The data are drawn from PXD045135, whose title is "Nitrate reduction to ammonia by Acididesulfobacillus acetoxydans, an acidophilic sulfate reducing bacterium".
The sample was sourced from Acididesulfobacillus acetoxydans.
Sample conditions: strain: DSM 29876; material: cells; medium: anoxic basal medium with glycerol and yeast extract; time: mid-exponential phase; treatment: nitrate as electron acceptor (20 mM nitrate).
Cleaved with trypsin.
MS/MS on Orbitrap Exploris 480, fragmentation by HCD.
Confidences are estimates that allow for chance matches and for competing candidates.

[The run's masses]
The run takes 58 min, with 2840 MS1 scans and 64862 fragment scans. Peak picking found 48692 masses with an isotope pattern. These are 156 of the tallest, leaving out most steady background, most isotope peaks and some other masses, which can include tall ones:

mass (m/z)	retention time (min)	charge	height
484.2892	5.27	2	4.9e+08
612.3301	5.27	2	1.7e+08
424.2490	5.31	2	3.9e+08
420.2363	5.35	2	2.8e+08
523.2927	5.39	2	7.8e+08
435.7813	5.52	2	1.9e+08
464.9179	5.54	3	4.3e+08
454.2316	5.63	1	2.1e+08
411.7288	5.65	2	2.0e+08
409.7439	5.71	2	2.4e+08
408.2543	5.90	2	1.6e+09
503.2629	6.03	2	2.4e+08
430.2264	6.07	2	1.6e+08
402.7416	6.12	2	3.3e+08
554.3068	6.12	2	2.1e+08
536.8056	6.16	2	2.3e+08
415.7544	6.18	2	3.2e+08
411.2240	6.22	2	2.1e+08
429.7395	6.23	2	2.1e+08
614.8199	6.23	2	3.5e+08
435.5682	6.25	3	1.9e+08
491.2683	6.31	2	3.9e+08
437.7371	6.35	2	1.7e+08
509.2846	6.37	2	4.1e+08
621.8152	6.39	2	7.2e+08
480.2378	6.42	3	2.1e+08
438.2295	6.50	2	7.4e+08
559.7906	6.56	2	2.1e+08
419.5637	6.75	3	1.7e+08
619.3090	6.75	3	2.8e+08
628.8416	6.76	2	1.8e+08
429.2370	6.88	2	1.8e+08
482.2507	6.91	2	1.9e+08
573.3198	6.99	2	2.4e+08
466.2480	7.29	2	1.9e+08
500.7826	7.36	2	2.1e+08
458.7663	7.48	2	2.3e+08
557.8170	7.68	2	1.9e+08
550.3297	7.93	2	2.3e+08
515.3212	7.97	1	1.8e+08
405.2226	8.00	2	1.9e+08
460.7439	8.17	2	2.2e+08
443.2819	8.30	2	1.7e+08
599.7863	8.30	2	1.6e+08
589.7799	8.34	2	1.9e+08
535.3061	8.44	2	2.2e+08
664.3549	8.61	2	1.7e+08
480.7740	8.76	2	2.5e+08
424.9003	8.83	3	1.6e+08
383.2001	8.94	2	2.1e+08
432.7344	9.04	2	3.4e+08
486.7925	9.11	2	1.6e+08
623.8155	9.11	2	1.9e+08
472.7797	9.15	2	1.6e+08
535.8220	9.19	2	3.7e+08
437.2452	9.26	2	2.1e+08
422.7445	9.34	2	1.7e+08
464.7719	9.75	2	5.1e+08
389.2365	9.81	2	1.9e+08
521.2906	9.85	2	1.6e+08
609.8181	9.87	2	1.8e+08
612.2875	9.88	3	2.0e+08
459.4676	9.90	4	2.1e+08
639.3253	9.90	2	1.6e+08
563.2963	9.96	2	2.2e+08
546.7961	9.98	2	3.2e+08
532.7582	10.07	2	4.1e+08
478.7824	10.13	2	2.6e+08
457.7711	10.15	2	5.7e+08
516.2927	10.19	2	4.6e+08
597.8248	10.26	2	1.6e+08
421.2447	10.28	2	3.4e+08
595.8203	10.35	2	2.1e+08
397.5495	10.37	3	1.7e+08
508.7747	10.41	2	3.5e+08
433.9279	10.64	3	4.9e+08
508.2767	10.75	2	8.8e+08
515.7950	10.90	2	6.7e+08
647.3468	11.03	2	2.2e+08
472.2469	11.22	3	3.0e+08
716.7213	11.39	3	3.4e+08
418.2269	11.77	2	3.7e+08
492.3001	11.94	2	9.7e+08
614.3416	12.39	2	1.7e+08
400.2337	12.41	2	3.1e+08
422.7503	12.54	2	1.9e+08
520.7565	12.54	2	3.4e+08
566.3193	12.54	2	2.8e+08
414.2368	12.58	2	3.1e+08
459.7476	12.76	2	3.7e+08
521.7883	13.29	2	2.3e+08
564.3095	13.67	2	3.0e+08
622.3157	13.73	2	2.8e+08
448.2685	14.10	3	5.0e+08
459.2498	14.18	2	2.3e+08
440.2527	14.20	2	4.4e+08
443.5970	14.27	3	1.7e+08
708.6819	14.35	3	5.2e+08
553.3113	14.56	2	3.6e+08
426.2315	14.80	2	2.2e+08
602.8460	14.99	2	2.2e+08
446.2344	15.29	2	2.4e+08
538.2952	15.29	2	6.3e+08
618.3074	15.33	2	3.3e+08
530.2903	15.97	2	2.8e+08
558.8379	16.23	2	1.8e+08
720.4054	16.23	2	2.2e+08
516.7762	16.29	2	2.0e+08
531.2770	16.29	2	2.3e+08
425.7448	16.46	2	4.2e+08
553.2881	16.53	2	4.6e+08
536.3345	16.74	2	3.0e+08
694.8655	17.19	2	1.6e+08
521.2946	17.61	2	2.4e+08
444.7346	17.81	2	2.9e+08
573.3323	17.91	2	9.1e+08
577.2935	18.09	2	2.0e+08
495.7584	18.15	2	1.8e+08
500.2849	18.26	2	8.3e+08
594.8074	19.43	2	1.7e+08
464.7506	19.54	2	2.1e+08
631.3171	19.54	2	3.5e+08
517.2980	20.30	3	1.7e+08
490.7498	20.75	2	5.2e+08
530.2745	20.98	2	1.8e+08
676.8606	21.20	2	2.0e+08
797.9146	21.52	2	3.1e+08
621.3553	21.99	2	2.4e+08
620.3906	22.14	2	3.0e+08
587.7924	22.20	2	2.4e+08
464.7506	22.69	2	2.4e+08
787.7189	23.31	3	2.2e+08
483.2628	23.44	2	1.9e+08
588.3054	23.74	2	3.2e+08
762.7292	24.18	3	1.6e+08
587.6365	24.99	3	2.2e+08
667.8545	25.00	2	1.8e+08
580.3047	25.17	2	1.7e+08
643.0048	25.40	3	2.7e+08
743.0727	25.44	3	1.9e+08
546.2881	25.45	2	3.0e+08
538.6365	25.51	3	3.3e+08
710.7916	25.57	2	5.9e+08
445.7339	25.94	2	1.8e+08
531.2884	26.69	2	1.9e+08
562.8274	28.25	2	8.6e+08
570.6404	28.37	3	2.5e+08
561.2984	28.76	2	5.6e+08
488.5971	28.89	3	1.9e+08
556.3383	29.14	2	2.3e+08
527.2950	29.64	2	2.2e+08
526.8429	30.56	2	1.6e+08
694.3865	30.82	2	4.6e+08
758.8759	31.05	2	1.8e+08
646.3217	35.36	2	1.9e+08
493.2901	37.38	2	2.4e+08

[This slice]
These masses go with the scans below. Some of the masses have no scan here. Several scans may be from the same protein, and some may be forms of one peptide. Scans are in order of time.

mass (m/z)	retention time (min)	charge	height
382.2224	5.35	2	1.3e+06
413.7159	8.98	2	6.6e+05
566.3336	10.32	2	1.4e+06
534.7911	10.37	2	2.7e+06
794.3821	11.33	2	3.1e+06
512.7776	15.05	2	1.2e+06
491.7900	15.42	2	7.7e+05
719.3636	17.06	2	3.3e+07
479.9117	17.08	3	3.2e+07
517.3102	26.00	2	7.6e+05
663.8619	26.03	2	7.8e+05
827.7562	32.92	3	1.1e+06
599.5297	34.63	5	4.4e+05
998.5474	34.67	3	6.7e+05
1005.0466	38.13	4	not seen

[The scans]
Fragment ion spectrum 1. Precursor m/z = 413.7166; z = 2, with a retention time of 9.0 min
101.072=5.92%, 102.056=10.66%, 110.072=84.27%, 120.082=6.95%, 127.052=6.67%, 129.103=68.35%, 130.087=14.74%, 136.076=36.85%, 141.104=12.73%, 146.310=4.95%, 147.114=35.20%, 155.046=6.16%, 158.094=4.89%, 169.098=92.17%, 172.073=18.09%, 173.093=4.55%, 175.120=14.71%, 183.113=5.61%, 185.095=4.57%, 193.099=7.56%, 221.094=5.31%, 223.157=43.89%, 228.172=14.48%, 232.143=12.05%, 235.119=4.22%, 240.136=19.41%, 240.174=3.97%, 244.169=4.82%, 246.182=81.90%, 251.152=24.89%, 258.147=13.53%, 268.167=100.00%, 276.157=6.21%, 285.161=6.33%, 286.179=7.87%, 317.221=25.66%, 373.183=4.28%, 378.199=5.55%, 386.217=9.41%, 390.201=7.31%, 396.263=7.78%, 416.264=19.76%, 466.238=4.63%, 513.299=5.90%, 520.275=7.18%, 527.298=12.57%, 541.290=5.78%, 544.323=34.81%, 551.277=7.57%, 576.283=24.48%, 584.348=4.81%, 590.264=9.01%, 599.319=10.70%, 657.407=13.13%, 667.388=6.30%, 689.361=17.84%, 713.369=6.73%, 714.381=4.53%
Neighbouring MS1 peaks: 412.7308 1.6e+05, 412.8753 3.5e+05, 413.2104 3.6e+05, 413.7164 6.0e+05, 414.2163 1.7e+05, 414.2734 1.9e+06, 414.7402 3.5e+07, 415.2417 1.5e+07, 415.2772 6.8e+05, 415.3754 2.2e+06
Interpreted peaks: 175.12 (y1) | 232.14 (y2) | 576.28 (y5) | 689.36 (y6) | 251.15 (b2) | 158.09 (y1-17) | 223.16 (a2) | 102.06 (imm(E)) | 110.07 (imm(H))
Best match: HIENTGR
Conf.: 0.65
Other possibilities: none of these - 0.35

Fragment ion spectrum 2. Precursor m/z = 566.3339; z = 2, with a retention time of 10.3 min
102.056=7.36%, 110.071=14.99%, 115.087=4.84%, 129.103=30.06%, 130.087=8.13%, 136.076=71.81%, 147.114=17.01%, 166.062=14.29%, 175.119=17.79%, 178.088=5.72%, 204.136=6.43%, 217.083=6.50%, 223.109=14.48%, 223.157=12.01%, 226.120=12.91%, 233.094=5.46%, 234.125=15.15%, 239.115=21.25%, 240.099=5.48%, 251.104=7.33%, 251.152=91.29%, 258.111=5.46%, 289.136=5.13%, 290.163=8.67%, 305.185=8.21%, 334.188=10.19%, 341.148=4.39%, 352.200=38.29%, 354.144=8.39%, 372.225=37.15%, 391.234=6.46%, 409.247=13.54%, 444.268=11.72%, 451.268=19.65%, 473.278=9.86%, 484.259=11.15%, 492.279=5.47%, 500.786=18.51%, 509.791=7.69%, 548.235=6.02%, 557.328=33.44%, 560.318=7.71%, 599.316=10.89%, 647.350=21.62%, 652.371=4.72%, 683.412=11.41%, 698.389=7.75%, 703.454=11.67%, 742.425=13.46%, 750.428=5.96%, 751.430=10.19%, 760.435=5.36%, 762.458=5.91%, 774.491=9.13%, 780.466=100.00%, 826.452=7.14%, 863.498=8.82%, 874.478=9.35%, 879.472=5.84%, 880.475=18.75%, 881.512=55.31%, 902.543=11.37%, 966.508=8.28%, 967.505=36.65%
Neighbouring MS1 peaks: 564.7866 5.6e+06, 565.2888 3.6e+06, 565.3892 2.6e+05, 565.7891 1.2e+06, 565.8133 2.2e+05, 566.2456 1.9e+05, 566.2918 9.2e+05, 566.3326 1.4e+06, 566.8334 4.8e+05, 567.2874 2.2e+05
Interpreted peaks: 147.11 (y1) | 372.23 (y3) | 473.28 (y4) | 683.41 (y6) | 780.47 (y7) | 881.51 (y8) | 509.79 (y9(2+)) | 251.15 (b2) | 352.20 (b3) | 760.44 (b7) | 129.10 (y1-18) | 130.09 (y1-17) | 762.46 (y7-18) | 863.50 (y8-18) | 500.79 (y9-18(2+)) | 334.19 (b3-18) | 742.43 (b7-18) | 223.16 (a2) | 557.33 (precursor-18(2+)) | 226.12 (int PQ) | 239.12 (int HT) | 409.25 (int TPPL) | 110.07 (imm(H))
Best match: LHTPPLTPQK
Conf.: 0.99

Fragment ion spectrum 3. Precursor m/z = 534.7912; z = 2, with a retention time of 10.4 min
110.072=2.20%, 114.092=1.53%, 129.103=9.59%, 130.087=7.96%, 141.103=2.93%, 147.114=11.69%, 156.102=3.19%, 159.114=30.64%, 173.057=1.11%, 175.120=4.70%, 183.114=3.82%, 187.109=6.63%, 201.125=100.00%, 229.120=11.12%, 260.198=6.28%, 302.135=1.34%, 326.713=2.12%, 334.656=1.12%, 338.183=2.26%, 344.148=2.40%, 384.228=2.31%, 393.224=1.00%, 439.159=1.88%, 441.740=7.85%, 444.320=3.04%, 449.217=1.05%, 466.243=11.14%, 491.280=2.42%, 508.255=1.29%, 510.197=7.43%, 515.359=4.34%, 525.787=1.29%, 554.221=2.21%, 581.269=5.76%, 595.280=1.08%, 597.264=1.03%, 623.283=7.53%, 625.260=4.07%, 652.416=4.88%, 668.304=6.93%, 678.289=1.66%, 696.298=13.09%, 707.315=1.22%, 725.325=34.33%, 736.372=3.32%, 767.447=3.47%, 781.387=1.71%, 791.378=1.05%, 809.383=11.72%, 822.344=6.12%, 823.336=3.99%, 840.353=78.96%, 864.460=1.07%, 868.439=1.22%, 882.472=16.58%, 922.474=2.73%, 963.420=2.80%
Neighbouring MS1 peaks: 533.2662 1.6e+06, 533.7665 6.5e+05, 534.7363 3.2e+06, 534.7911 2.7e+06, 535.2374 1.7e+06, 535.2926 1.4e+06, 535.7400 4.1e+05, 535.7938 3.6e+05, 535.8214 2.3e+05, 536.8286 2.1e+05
Interpreted peaks: 147.11 (y1) | 260.20 (y2) | 444.32 (y4) | 515.36 (y5) | 652.42 (y6) | 326.71 (y6(2+)) | 767.45 (y7) | 384.23 (y7(2+)) | 882.47 (y8) | 441.74 (y8(2+)) | 491.28 (y9(2+)) | 187.11 (b2) | 302.14 (b3) | 554.22 (b5) | 625.26 (b6) | 696.30 (b7) | 809.38 (b8) | 922.47 (b9) | 129.10 (y1-18) | 130.09 (y1-17) | 864.46 (y8-18) | 678.29 (b7-18) | 791.38 (b8-18) | 159.11 (a2) | 597.26 (a6) | 781.39 (a8) | 525.79 (precursor-18(2+)) | 393.22 (int HAAI) | 439.16 (int DDHA) | 110.07 (imm(H))
Best match: SVDDHAAILK
Conf.: 0.99
Likely interfering peptide: DIDGSDQYR (2+, m/z 534.74): 175.12 (y1) | 229.12 (b2) | 338.18 (y2) | 344.15 (b3) | 466.24 (y3) | 581.27 (y4) | 668.30 (y5) | 725.33 (y6) | 840.35 (y7)

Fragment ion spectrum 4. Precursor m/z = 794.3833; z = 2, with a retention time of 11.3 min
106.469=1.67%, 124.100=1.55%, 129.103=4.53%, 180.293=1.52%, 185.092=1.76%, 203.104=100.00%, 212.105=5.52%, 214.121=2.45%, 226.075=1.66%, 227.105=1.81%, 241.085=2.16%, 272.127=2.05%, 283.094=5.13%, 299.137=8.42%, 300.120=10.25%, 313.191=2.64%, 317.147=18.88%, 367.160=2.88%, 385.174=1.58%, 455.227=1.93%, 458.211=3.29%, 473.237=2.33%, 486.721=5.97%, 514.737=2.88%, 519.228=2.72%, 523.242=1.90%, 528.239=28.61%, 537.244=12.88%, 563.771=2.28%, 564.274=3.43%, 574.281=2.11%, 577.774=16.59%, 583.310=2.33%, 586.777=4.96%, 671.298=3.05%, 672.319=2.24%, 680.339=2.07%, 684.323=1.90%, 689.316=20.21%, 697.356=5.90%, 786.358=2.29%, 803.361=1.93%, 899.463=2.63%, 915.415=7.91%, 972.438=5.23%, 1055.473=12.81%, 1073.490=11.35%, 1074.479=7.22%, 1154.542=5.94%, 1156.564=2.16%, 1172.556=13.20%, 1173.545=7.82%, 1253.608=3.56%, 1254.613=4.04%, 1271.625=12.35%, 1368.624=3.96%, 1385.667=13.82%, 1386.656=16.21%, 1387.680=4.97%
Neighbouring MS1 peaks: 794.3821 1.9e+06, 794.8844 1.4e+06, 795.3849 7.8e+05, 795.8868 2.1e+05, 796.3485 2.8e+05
Interpreted peaks: 203.10 (y2) | 317.15 (y3) | 899.46 (y9) | 473.24 (b5) | 574.28 (b6) | 689.32 (b7) | 786.36 (b8) | 915.42 (b9) | 458.21 (b9(2+)) | 972.44 (b10) | 486.72 (b10(2+)) | 1073.49 (b11) | 537.24 (b11(2+)) | 1172.56 (b12) | 586.78 (b12(2+)) | 1271.63 (b13) | 1385.67 (b14) | 185.09 (y2-18) | 299.14 (y3-18) | 300.12 (y3-17) | 212.11 (b3-18) | 455.23 (b5-18) | 671.30 (b7-18) | 385.17 (b8-17(2+)) | 1055.47 (b11-18) | 528.24 (b11-18(2+)) | 1154.54 (b12-18) | 577.77 (b12-18(2+)) | 1253.61 (b13-18) | 1254.61 (b13-17) | 1368.62 (b14-17) | 684.32 (b14-18(2+)) | 214.12 (int VN) | 227.11 (int PE) | 313.19 (int VVN) | 583.31 (int PEGTVV)
Best match: TGAKDTDPEGTVVNPS
Conf.: 0.99

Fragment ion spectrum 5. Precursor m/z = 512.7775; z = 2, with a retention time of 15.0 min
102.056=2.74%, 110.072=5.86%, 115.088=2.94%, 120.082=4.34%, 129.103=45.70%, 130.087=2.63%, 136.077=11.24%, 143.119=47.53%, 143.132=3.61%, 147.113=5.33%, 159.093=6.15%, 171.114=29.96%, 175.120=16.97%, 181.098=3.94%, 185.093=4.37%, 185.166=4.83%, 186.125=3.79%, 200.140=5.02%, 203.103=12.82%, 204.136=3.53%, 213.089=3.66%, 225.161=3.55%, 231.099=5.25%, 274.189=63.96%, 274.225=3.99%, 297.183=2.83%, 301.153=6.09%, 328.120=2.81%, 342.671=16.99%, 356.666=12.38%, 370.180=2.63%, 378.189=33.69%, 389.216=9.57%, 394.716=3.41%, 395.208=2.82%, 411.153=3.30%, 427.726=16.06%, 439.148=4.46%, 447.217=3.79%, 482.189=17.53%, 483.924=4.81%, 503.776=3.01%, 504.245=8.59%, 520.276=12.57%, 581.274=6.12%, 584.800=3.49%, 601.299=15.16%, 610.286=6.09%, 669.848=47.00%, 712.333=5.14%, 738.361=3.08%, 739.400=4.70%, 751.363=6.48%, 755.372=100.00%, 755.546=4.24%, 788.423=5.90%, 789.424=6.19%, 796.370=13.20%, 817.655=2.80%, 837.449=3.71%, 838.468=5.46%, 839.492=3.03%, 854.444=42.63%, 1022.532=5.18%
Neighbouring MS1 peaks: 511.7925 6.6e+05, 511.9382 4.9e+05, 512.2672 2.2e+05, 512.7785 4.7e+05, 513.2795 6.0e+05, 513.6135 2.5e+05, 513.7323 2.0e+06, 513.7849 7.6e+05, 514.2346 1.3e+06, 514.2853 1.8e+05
Interpreted peaks: 175.12 (y1) | 274.19 (y2) | 389.22 (y3) | 504.25 (y4) | 601.30 (y5) | 301.15 (y5(2+)) | 342.67 (y6(2+)) | 755.37 (y7) | 378.19 (y7(2+)) | 854.44 (y8) | 427.73 (y8(2+)) | 171.11 (b2) | 751.36 (b8) | 143.12 (a2) | 503.78 (precursor-18(2+)) | 181.10 (int T[-18.0106]P) | 185.09 (int PD-28) | 213.09 (int PD) | 411.15 (int T[-18.0106]PDD)
Best match: GLVAT[-18.0106]PDDVR
Conf.: 0.90

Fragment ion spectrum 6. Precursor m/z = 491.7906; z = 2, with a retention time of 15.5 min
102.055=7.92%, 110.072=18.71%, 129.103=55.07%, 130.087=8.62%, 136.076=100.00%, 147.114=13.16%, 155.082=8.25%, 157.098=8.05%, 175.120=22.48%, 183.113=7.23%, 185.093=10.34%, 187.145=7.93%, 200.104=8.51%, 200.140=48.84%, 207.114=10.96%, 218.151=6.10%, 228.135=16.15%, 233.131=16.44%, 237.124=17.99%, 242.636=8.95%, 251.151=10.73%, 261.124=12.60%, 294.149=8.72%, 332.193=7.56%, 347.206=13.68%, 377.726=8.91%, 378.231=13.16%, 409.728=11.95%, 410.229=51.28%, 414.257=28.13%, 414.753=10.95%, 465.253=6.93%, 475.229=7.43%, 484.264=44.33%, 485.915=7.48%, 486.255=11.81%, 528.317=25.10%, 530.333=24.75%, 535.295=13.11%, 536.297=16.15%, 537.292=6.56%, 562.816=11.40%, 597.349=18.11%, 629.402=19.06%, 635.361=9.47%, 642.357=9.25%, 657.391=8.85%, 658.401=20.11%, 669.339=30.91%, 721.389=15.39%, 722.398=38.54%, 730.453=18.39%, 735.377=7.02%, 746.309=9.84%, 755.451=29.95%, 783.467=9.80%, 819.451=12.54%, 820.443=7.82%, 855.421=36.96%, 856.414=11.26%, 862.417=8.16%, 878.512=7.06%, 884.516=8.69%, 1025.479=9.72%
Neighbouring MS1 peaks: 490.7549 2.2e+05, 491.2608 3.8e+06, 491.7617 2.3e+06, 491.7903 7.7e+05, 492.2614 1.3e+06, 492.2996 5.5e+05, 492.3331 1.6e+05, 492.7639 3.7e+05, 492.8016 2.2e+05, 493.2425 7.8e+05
Interpreted peaks: 147.11 (y1) | 332.19 (y3) | 528.32 (y5) | 642.36 (y6) | 755.45 (y7) | 378.23 (y7(2+)) | 228.14 (b2) | 129.10 (y1-18) | 130.09 (y1-17) | 535.30 (b5-17) | 819.45 (b8-17) | 200.14 (a2)
Best match: NILNPVGQK
Conf.: 0.99

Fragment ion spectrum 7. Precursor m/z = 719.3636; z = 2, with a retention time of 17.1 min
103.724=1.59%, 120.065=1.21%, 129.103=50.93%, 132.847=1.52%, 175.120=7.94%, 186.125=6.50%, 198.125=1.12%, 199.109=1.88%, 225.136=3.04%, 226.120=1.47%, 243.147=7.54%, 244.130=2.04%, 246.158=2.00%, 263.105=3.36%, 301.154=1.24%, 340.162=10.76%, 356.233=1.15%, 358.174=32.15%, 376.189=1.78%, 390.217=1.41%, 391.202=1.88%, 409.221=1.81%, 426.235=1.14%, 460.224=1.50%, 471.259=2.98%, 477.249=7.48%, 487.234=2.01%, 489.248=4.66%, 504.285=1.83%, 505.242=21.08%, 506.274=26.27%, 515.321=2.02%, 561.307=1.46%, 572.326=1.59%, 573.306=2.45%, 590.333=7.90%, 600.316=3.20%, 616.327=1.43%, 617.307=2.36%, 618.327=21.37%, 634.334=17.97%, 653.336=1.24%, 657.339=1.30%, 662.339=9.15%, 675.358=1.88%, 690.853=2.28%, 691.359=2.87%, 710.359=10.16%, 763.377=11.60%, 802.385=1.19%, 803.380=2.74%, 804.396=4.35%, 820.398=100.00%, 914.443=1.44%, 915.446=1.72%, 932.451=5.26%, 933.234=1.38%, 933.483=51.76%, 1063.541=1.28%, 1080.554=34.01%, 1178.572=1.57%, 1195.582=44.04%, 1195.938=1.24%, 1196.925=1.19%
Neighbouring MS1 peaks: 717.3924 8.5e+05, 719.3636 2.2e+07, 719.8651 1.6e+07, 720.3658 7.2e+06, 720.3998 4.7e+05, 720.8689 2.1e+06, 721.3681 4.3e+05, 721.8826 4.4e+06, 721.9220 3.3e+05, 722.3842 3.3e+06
Interpreted peaks: 175.12 (y1) | 246.16 (y2) | 409.22 (y3) | 506.27 (y4) | 634.33 (y5) | 763.38 (y6) | 820.40 (y7) | 933.48 (y8) | 1080.55 (y9) | 1195.58 (y10) | 662.34 (y11(2+)) | 690.85 (y12(2+)) | 243.15 (b3) | 358.17 (b4) | 505.24 (b5) | 618.33 (b6) | 804.40 (b8) | 932.45 (b9) | 489.25 (y4-17) | 617.31 (y5-17) | 802.39 (y7-18) | 653.34 (y11-18(2+)) | 225.14 (b3-18) | 226.12 (b3-17) | 340.16 (b4-18) | 487.23 (b5-18) | 600.32 (b6-18) | 301.15 (b6-17(2+)) | 657.34 (b7-18) | 914.44 (b9-18) | 477.25 (a5) | 590.33 (a6) | 710.36 (precursor-18(2+)) | 186.13 (int GK) | 244.13 (int KD) | 263.11 (int DF) | 376.19 (int DFL) | 391.20 (int KDF) | 460.22 (int QPYA) | 504.29 (int KDFL) | 691.36 (y12(2+) M+1)
Best match: GGKDFLGEQPYAR
Conf.: 0.99

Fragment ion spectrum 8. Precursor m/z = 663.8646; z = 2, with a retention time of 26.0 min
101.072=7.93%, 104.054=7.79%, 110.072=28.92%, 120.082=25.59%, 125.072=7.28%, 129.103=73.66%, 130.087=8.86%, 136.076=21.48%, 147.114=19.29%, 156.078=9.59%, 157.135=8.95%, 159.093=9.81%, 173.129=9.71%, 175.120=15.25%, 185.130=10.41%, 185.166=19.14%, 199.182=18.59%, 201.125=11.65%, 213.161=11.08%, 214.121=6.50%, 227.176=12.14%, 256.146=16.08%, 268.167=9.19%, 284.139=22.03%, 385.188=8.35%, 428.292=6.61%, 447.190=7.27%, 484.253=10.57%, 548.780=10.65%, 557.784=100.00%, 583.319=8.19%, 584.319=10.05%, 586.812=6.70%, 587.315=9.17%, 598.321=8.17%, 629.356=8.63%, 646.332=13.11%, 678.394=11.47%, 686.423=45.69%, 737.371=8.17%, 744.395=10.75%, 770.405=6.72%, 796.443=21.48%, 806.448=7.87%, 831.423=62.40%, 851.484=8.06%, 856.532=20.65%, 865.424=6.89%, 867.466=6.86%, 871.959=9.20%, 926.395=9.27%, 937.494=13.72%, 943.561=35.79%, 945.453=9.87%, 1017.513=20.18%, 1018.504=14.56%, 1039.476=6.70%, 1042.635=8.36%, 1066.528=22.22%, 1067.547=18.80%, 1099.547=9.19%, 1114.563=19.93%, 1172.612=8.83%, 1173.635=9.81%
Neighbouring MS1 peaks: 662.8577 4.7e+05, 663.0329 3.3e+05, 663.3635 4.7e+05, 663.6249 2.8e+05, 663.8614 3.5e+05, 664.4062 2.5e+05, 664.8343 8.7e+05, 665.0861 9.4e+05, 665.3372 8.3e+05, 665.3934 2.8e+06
Interpreted peaks: 147.11 (y1) | 428.29 (y4) | 629.36 (y6) | 744.40 (y7) | 831.42 (y8) | 1017.51 (y9) | 1114.56 (y10) | 557.78 (y10(2+)) | 213.16 (b2) | 583.32 (b5) | 129.10 (y1-18) | 130.09 (y1-17) | 548.78 (y10-18(2+)) | 185.17 (a2) | 159.09 (imm(W))
Best match: VLPWSDSNPALK
Conf.: 0.99
Likely interfering peptide: LATVSGIPLTTVR (2+, m/z 664.41): 175.12 (y1) | 185.13 (b2) | 686.42 (y6) | 856.53 (y8) | 943.56 (y9) | 1042.64 (y10)

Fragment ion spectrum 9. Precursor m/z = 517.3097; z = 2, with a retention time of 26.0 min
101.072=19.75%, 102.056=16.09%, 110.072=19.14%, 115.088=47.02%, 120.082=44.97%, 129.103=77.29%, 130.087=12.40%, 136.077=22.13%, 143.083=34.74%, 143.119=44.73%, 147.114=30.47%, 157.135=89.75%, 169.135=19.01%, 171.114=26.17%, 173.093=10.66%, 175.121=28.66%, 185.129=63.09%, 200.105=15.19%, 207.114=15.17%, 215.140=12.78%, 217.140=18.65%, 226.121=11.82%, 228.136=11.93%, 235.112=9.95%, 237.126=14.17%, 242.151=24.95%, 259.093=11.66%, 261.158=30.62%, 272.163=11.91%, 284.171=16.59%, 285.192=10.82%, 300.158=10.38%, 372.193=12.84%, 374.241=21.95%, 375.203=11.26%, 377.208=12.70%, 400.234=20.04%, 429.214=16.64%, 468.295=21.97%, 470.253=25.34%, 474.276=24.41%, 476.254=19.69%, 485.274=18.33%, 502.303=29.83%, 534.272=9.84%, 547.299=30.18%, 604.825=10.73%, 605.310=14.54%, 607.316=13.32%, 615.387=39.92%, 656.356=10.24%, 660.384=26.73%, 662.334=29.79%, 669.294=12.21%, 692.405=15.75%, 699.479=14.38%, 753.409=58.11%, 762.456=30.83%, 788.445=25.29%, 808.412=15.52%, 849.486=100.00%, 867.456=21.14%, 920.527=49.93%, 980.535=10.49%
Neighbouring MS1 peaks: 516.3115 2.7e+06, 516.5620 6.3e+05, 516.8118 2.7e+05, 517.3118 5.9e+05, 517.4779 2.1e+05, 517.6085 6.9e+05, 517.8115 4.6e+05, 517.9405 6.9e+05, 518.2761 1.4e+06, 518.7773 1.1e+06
Interpreted peaks: 147.11 (y1) | 261.16 (y2) | 374.24 (y3) | 502.30 (y4) | 615.39 (y5) | 762.46 (y6) | 849.49 (y7) | 920.53 (y8) | 185.13 (b2) | 272.16 (b3) | 660.38 (b6) | 129.10 (y1-18) | 130.09 (y1-17) | 485.27 (y4-17) | 157.14 (a2) | 476.25 (int SFLQ) | 101.07 (imm(Q)) | 120.08 (imm(F))
Best match: LASFLQINK
Conf.: 0.99
Likely interfering peptide: AAGLEELNPSVWHK (3+, m/z 517.61): 143.08 (b2) | 200.11 (b3) | 284.17 (y2) | 470.25 (y3) | 656.36 (y5) | 753.41 (y6) | 867.46 (y7) | 980.54 (y8)

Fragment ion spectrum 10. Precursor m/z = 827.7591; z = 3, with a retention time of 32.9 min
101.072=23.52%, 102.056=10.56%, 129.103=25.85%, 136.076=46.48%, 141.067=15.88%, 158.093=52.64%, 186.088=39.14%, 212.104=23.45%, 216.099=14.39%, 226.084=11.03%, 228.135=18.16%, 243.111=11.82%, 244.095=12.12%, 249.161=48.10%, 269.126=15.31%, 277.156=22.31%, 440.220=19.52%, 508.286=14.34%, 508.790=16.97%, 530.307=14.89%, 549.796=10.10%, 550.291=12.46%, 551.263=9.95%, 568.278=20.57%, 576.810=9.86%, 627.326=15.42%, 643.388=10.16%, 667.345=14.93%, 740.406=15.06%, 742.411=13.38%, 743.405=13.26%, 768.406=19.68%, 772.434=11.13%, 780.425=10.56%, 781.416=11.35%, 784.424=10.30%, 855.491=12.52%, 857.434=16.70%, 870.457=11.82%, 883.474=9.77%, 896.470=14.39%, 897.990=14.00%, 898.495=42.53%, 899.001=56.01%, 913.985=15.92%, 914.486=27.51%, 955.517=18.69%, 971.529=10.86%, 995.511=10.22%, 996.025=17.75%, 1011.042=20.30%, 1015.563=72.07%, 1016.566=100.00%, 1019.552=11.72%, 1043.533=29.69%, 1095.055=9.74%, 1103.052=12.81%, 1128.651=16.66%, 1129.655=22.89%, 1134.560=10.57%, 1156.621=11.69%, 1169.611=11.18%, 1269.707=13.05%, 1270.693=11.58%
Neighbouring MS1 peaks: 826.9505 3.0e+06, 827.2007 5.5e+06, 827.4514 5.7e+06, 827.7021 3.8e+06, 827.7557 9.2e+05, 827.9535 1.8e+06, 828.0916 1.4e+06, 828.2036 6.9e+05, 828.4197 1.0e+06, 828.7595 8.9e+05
Interpreted peaks: 896.47 (y7) | 1043.53 (y8) | 1156.62 (y9) | 1269.71 (y10) | 743.41 (y12(2+)) | 857.43 (y14(2+)) | 913.99 (y15(2+)) | 995.51 (y16(2+)) | 1103.05 (y18(2+)) | 277.16 (b2) | 768.41 (b6) | 129.10 (y1-18) | 440.22 (y7-17(2+)) | 1095.06 (b18-18(2+)) | 249.16 (a2) | 740.41 (a6) | 101.07 (imm(Q)) | 136.08 (imm(Y)) | 914.49 (y15(2+) M+1)
Best match: LYNTYLNNTDLIFQHDLQQK
Conf.: 0.90

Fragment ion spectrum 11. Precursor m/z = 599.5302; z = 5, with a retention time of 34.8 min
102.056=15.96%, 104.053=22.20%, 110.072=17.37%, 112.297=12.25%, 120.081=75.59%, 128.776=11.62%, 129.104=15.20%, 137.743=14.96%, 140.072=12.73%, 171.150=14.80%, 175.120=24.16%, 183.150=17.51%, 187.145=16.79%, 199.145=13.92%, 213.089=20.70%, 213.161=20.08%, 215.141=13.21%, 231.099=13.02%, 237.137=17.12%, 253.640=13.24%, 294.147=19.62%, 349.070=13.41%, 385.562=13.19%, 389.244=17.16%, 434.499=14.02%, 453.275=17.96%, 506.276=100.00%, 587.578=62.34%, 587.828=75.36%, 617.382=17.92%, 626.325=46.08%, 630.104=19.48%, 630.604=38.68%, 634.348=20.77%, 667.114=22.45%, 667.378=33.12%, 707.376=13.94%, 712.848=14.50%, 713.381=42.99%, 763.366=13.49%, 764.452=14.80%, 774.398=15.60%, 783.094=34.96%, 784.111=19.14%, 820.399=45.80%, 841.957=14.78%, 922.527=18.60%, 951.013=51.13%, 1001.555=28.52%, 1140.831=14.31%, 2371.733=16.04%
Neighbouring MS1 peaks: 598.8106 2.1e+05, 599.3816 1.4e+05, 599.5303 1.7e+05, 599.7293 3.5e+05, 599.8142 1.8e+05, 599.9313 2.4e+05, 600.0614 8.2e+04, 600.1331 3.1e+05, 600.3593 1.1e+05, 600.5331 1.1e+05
Compared with scan 7, this peptide measures about 1555.90 Da heavier. The peaks in common include that scan's y1, y4, y6 and y7.
Interpreted peaks: 175.12 (y1) | 506.28 (y4) | 253.64 (y4(2+)) | 763.37 (y6) | 820.40 (y7) | 951.01 (y17(2+)) | 634.35 (y17(3+)) | 667.38 (y18(3+)) | 783.09 (y21(3+)) | 231.10 (b2) | 213.09 (b2-18) | 102.06 (a1) | 110.07 (imm(H)) | 120.08 (imm(F))
Best match: ETVFGLPLHVPPLRGGKDFLGEQPYAR
Conf.: 0.90

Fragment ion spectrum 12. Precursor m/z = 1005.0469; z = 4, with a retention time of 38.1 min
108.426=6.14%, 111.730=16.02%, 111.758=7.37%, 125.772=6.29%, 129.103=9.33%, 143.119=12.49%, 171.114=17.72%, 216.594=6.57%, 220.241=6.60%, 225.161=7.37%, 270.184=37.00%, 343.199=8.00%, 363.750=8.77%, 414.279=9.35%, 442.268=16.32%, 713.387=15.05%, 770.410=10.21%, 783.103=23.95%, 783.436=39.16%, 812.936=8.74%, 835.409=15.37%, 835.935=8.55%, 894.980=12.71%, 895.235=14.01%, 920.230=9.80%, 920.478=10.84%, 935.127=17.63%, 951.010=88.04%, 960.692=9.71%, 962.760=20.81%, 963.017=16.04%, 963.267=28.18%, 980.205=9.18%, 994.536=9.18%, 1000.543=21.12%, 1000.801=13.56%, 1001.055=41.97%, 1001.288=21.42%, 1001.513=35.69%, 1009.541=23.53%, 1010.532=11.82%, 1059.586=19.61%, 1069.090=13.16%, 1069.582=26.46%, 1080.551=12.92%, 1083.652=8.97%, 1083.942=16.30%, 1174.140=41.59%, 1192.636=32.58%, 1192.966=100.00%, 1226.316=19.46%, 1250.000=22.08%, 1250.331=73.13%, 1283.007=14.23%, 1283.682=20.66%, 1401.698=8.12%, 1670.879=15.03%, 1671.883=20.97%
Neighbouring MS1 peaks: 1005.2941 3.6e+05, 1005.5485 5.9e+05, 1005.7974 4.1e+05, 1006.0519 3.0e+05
Interpreted peaks: 1080.55 (y9) | 951.01 (y17(2+)) | 1000.54 (y18(2+)) | 1174.14 (y21(2+)) | 783.10 (y21(3+)) | 1192.64 (y32(3+)) | 1226.32 (y33(3+)) | 1250.00 (y34(3+)) | 1283.01 (y35(3+)) | 171.11 (b2) | 270.18 (b3) | 442.27 (b5) | 1670.88 (b16) | 835.94 (b16(2+)) | 1009.54 (b19(2+)) | 143.12 (a2) | 783.44 (y21(3+) M+1) | 1192.97 (y32(3+) M+1) | 1250.33 (y34(3+) M+1) | 1671.88 (b16 M+1)
Best match: GLVATPDDVRETVFGLPLHVPPLRGGKDFLGEQPYAR
Conf.: 0.90

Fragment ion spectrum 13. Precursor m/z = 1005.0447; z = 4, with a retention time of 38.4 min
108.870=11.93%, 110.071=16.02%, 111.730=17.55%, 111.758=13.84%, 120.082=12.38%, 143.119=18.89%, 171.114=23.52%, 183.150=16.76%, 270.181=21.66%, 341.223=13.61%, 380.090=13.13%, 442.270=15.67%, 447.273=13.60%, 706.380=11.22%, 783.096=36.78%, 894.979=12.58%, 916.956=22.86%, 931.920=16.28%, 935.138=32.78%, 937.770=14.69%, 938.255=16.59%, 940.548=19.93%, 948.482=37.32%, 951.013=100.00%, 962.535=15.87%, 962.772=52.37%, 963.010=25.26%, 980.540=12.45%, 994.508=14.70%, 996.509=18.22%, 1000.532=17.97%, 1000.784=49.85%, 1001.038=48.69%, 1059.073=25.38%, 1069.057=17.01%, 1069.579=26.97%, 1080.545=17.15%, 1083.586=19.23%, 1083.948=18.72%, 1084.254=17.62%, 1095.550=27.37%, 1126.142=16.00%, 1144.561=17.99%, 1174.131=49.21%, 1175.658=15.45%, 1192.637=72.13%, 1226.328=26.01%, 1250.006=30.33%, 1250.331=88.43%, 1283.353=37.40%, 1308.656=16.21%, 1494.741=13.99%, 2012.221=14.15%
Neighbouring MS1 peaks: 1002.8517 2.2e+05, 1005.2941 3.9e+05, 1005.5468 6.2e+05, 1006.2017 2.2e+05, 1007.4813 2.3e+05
Same precursor as scan 12 and at about the same time. Shared peaks include that scan's y9, y17(2+), y18(2+), y21(2+), y21(3+), y32(3+), y33(3+) and y34(3+).
Interpreted peaks: 1080.55 (y9) | 951.01 (y17(2+)) | 1000.53 (y18(2+)) | 1069.06 (y19(2+)) | 1174.13 (y21(2+)) | 783.10 (y21(3+)) | 1083.59 (y29(3+)) | 1192.64 (y32(3+)) | 1226.33 (y33(3+)) | 1250.01 (y34(3+)) | 171.11 (b2) | 270.18 (b3) | 341.22 (b4) | 442.27 (b5) | 1059.07 (b20(2+)) | 706.38 (b20(3+)) | 1001.04 (b19-17(2+)) | 143.12 (a2) | 1000.78 (precursor-17(4+)) | 447.27 (int PLHV) | 110.07 (imm(H)) | 120.08 (imm(F)) | 1250.33 (y34(3+) M+1)
Best match: GLVATPDDVRETVFGLPLHVPPLRGGKDFLGEQPYAR
Conf.: 0.90
Likely interfering peptide: VNEKTAALLIEPIQGEGGVFPASEEFLR (3+, m/z 1005.55): 940.55 (b9) | 948.48 (y8) | 1095.55 (y9) | 1308.66 (y12)

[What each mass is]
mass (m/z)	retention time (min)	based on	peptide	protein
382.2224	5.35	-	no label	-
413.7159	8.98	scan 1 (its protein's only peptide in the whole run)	HIENTGR (uncertain)	Transposase, IS4-like (A0A8S0WMV5), if the peptide is right (rests on one peptide)
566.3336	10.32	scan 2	LHTPPLTPQK	Lipoteichoic acid synthase-like (A0A8S0XAS1)
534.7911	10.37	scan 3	SVDDHAAILK	GntR bacterial regulatory protein HTH signature (A0A8S0W5F0)
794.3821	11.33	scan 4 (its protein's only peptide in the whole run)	TGAKDTDPEGTVVNPS	Uncharacterized protein (A0A8S0Y4C2) (rests on one peptide)
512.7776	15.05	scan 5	GLVAT[-18.0106]PDDVR	Glycerol-3-phosphate dehydrogenase (A0A8S0W7E1)
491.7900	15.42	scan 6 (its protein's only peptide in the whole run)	NILNPVGQK	Peptidase S8/S53 domain protein (A0A8S0XA87) (rests on one peptide)
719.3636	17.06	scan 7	GGKDFLGEQPYAR	Glycerol-3-phosphate dehydrogenase (A0A8S0W7E1)
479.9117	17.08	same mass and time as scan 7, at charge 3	GGKDFLGEQPYAR	Glycerol-3-phosphate dehydrogenase (A0A8S0W7E1)
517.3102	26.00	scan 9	LASFLQINK	GntR bacterial regulatory protein HTH signature (A0A8S0W5F0)
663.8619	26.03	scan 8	VLPWSDSNPALK	Lipoteichoic acid synthase-like (A0A8S0XAS1)
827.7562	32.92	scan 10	LYNTYLNNTDLIFQHDLQQK	Lipoteichoic acid synthase-like (A0A8S0XAS1)
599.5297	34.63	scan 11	ETVFGLPLHVPPLRGGKDFLGEQPYAR	Glycerol-3-phosphate dehydrogenase (A0A8S0W7E1)
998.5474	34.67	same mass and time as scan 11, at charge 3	ETVFGLPLHVPPLRGGKDFLGEQPYAR	Glycerol-3-phosphate dehydrogenase (A0A8S0W7E1)
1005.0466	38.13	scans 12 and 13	GLVATPDDVRETVFGLPLHVPPLRGGKDFLGEQPYAR	Glycerol-3-phosphate dehydrogenase (A0A8S0W7E1)

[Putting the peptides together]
- Scans 2, 8 and 10: 3 peptides of Lipoteichoic acid synthase-like (DEACI_0518, A0A8S0XAS1). These scans cover residues 230-239 and 609-640 of its 645 residues.
- Scans 3 and 9: 2 peptides of GntR bacterial regulatory protein HTH signature (DEACI_0048, A0A8S0W5F0). These scans cover residues 103-111 and 210-219 of its 260 residues.
- Scans 5, 7, 11, 12 and 13: 4 peptides of Glycerol-3-phosphate dehydrogenase (DEACI_1302, A0A8S0W7E1). These scans cover residues 302-338 of its 395 residues.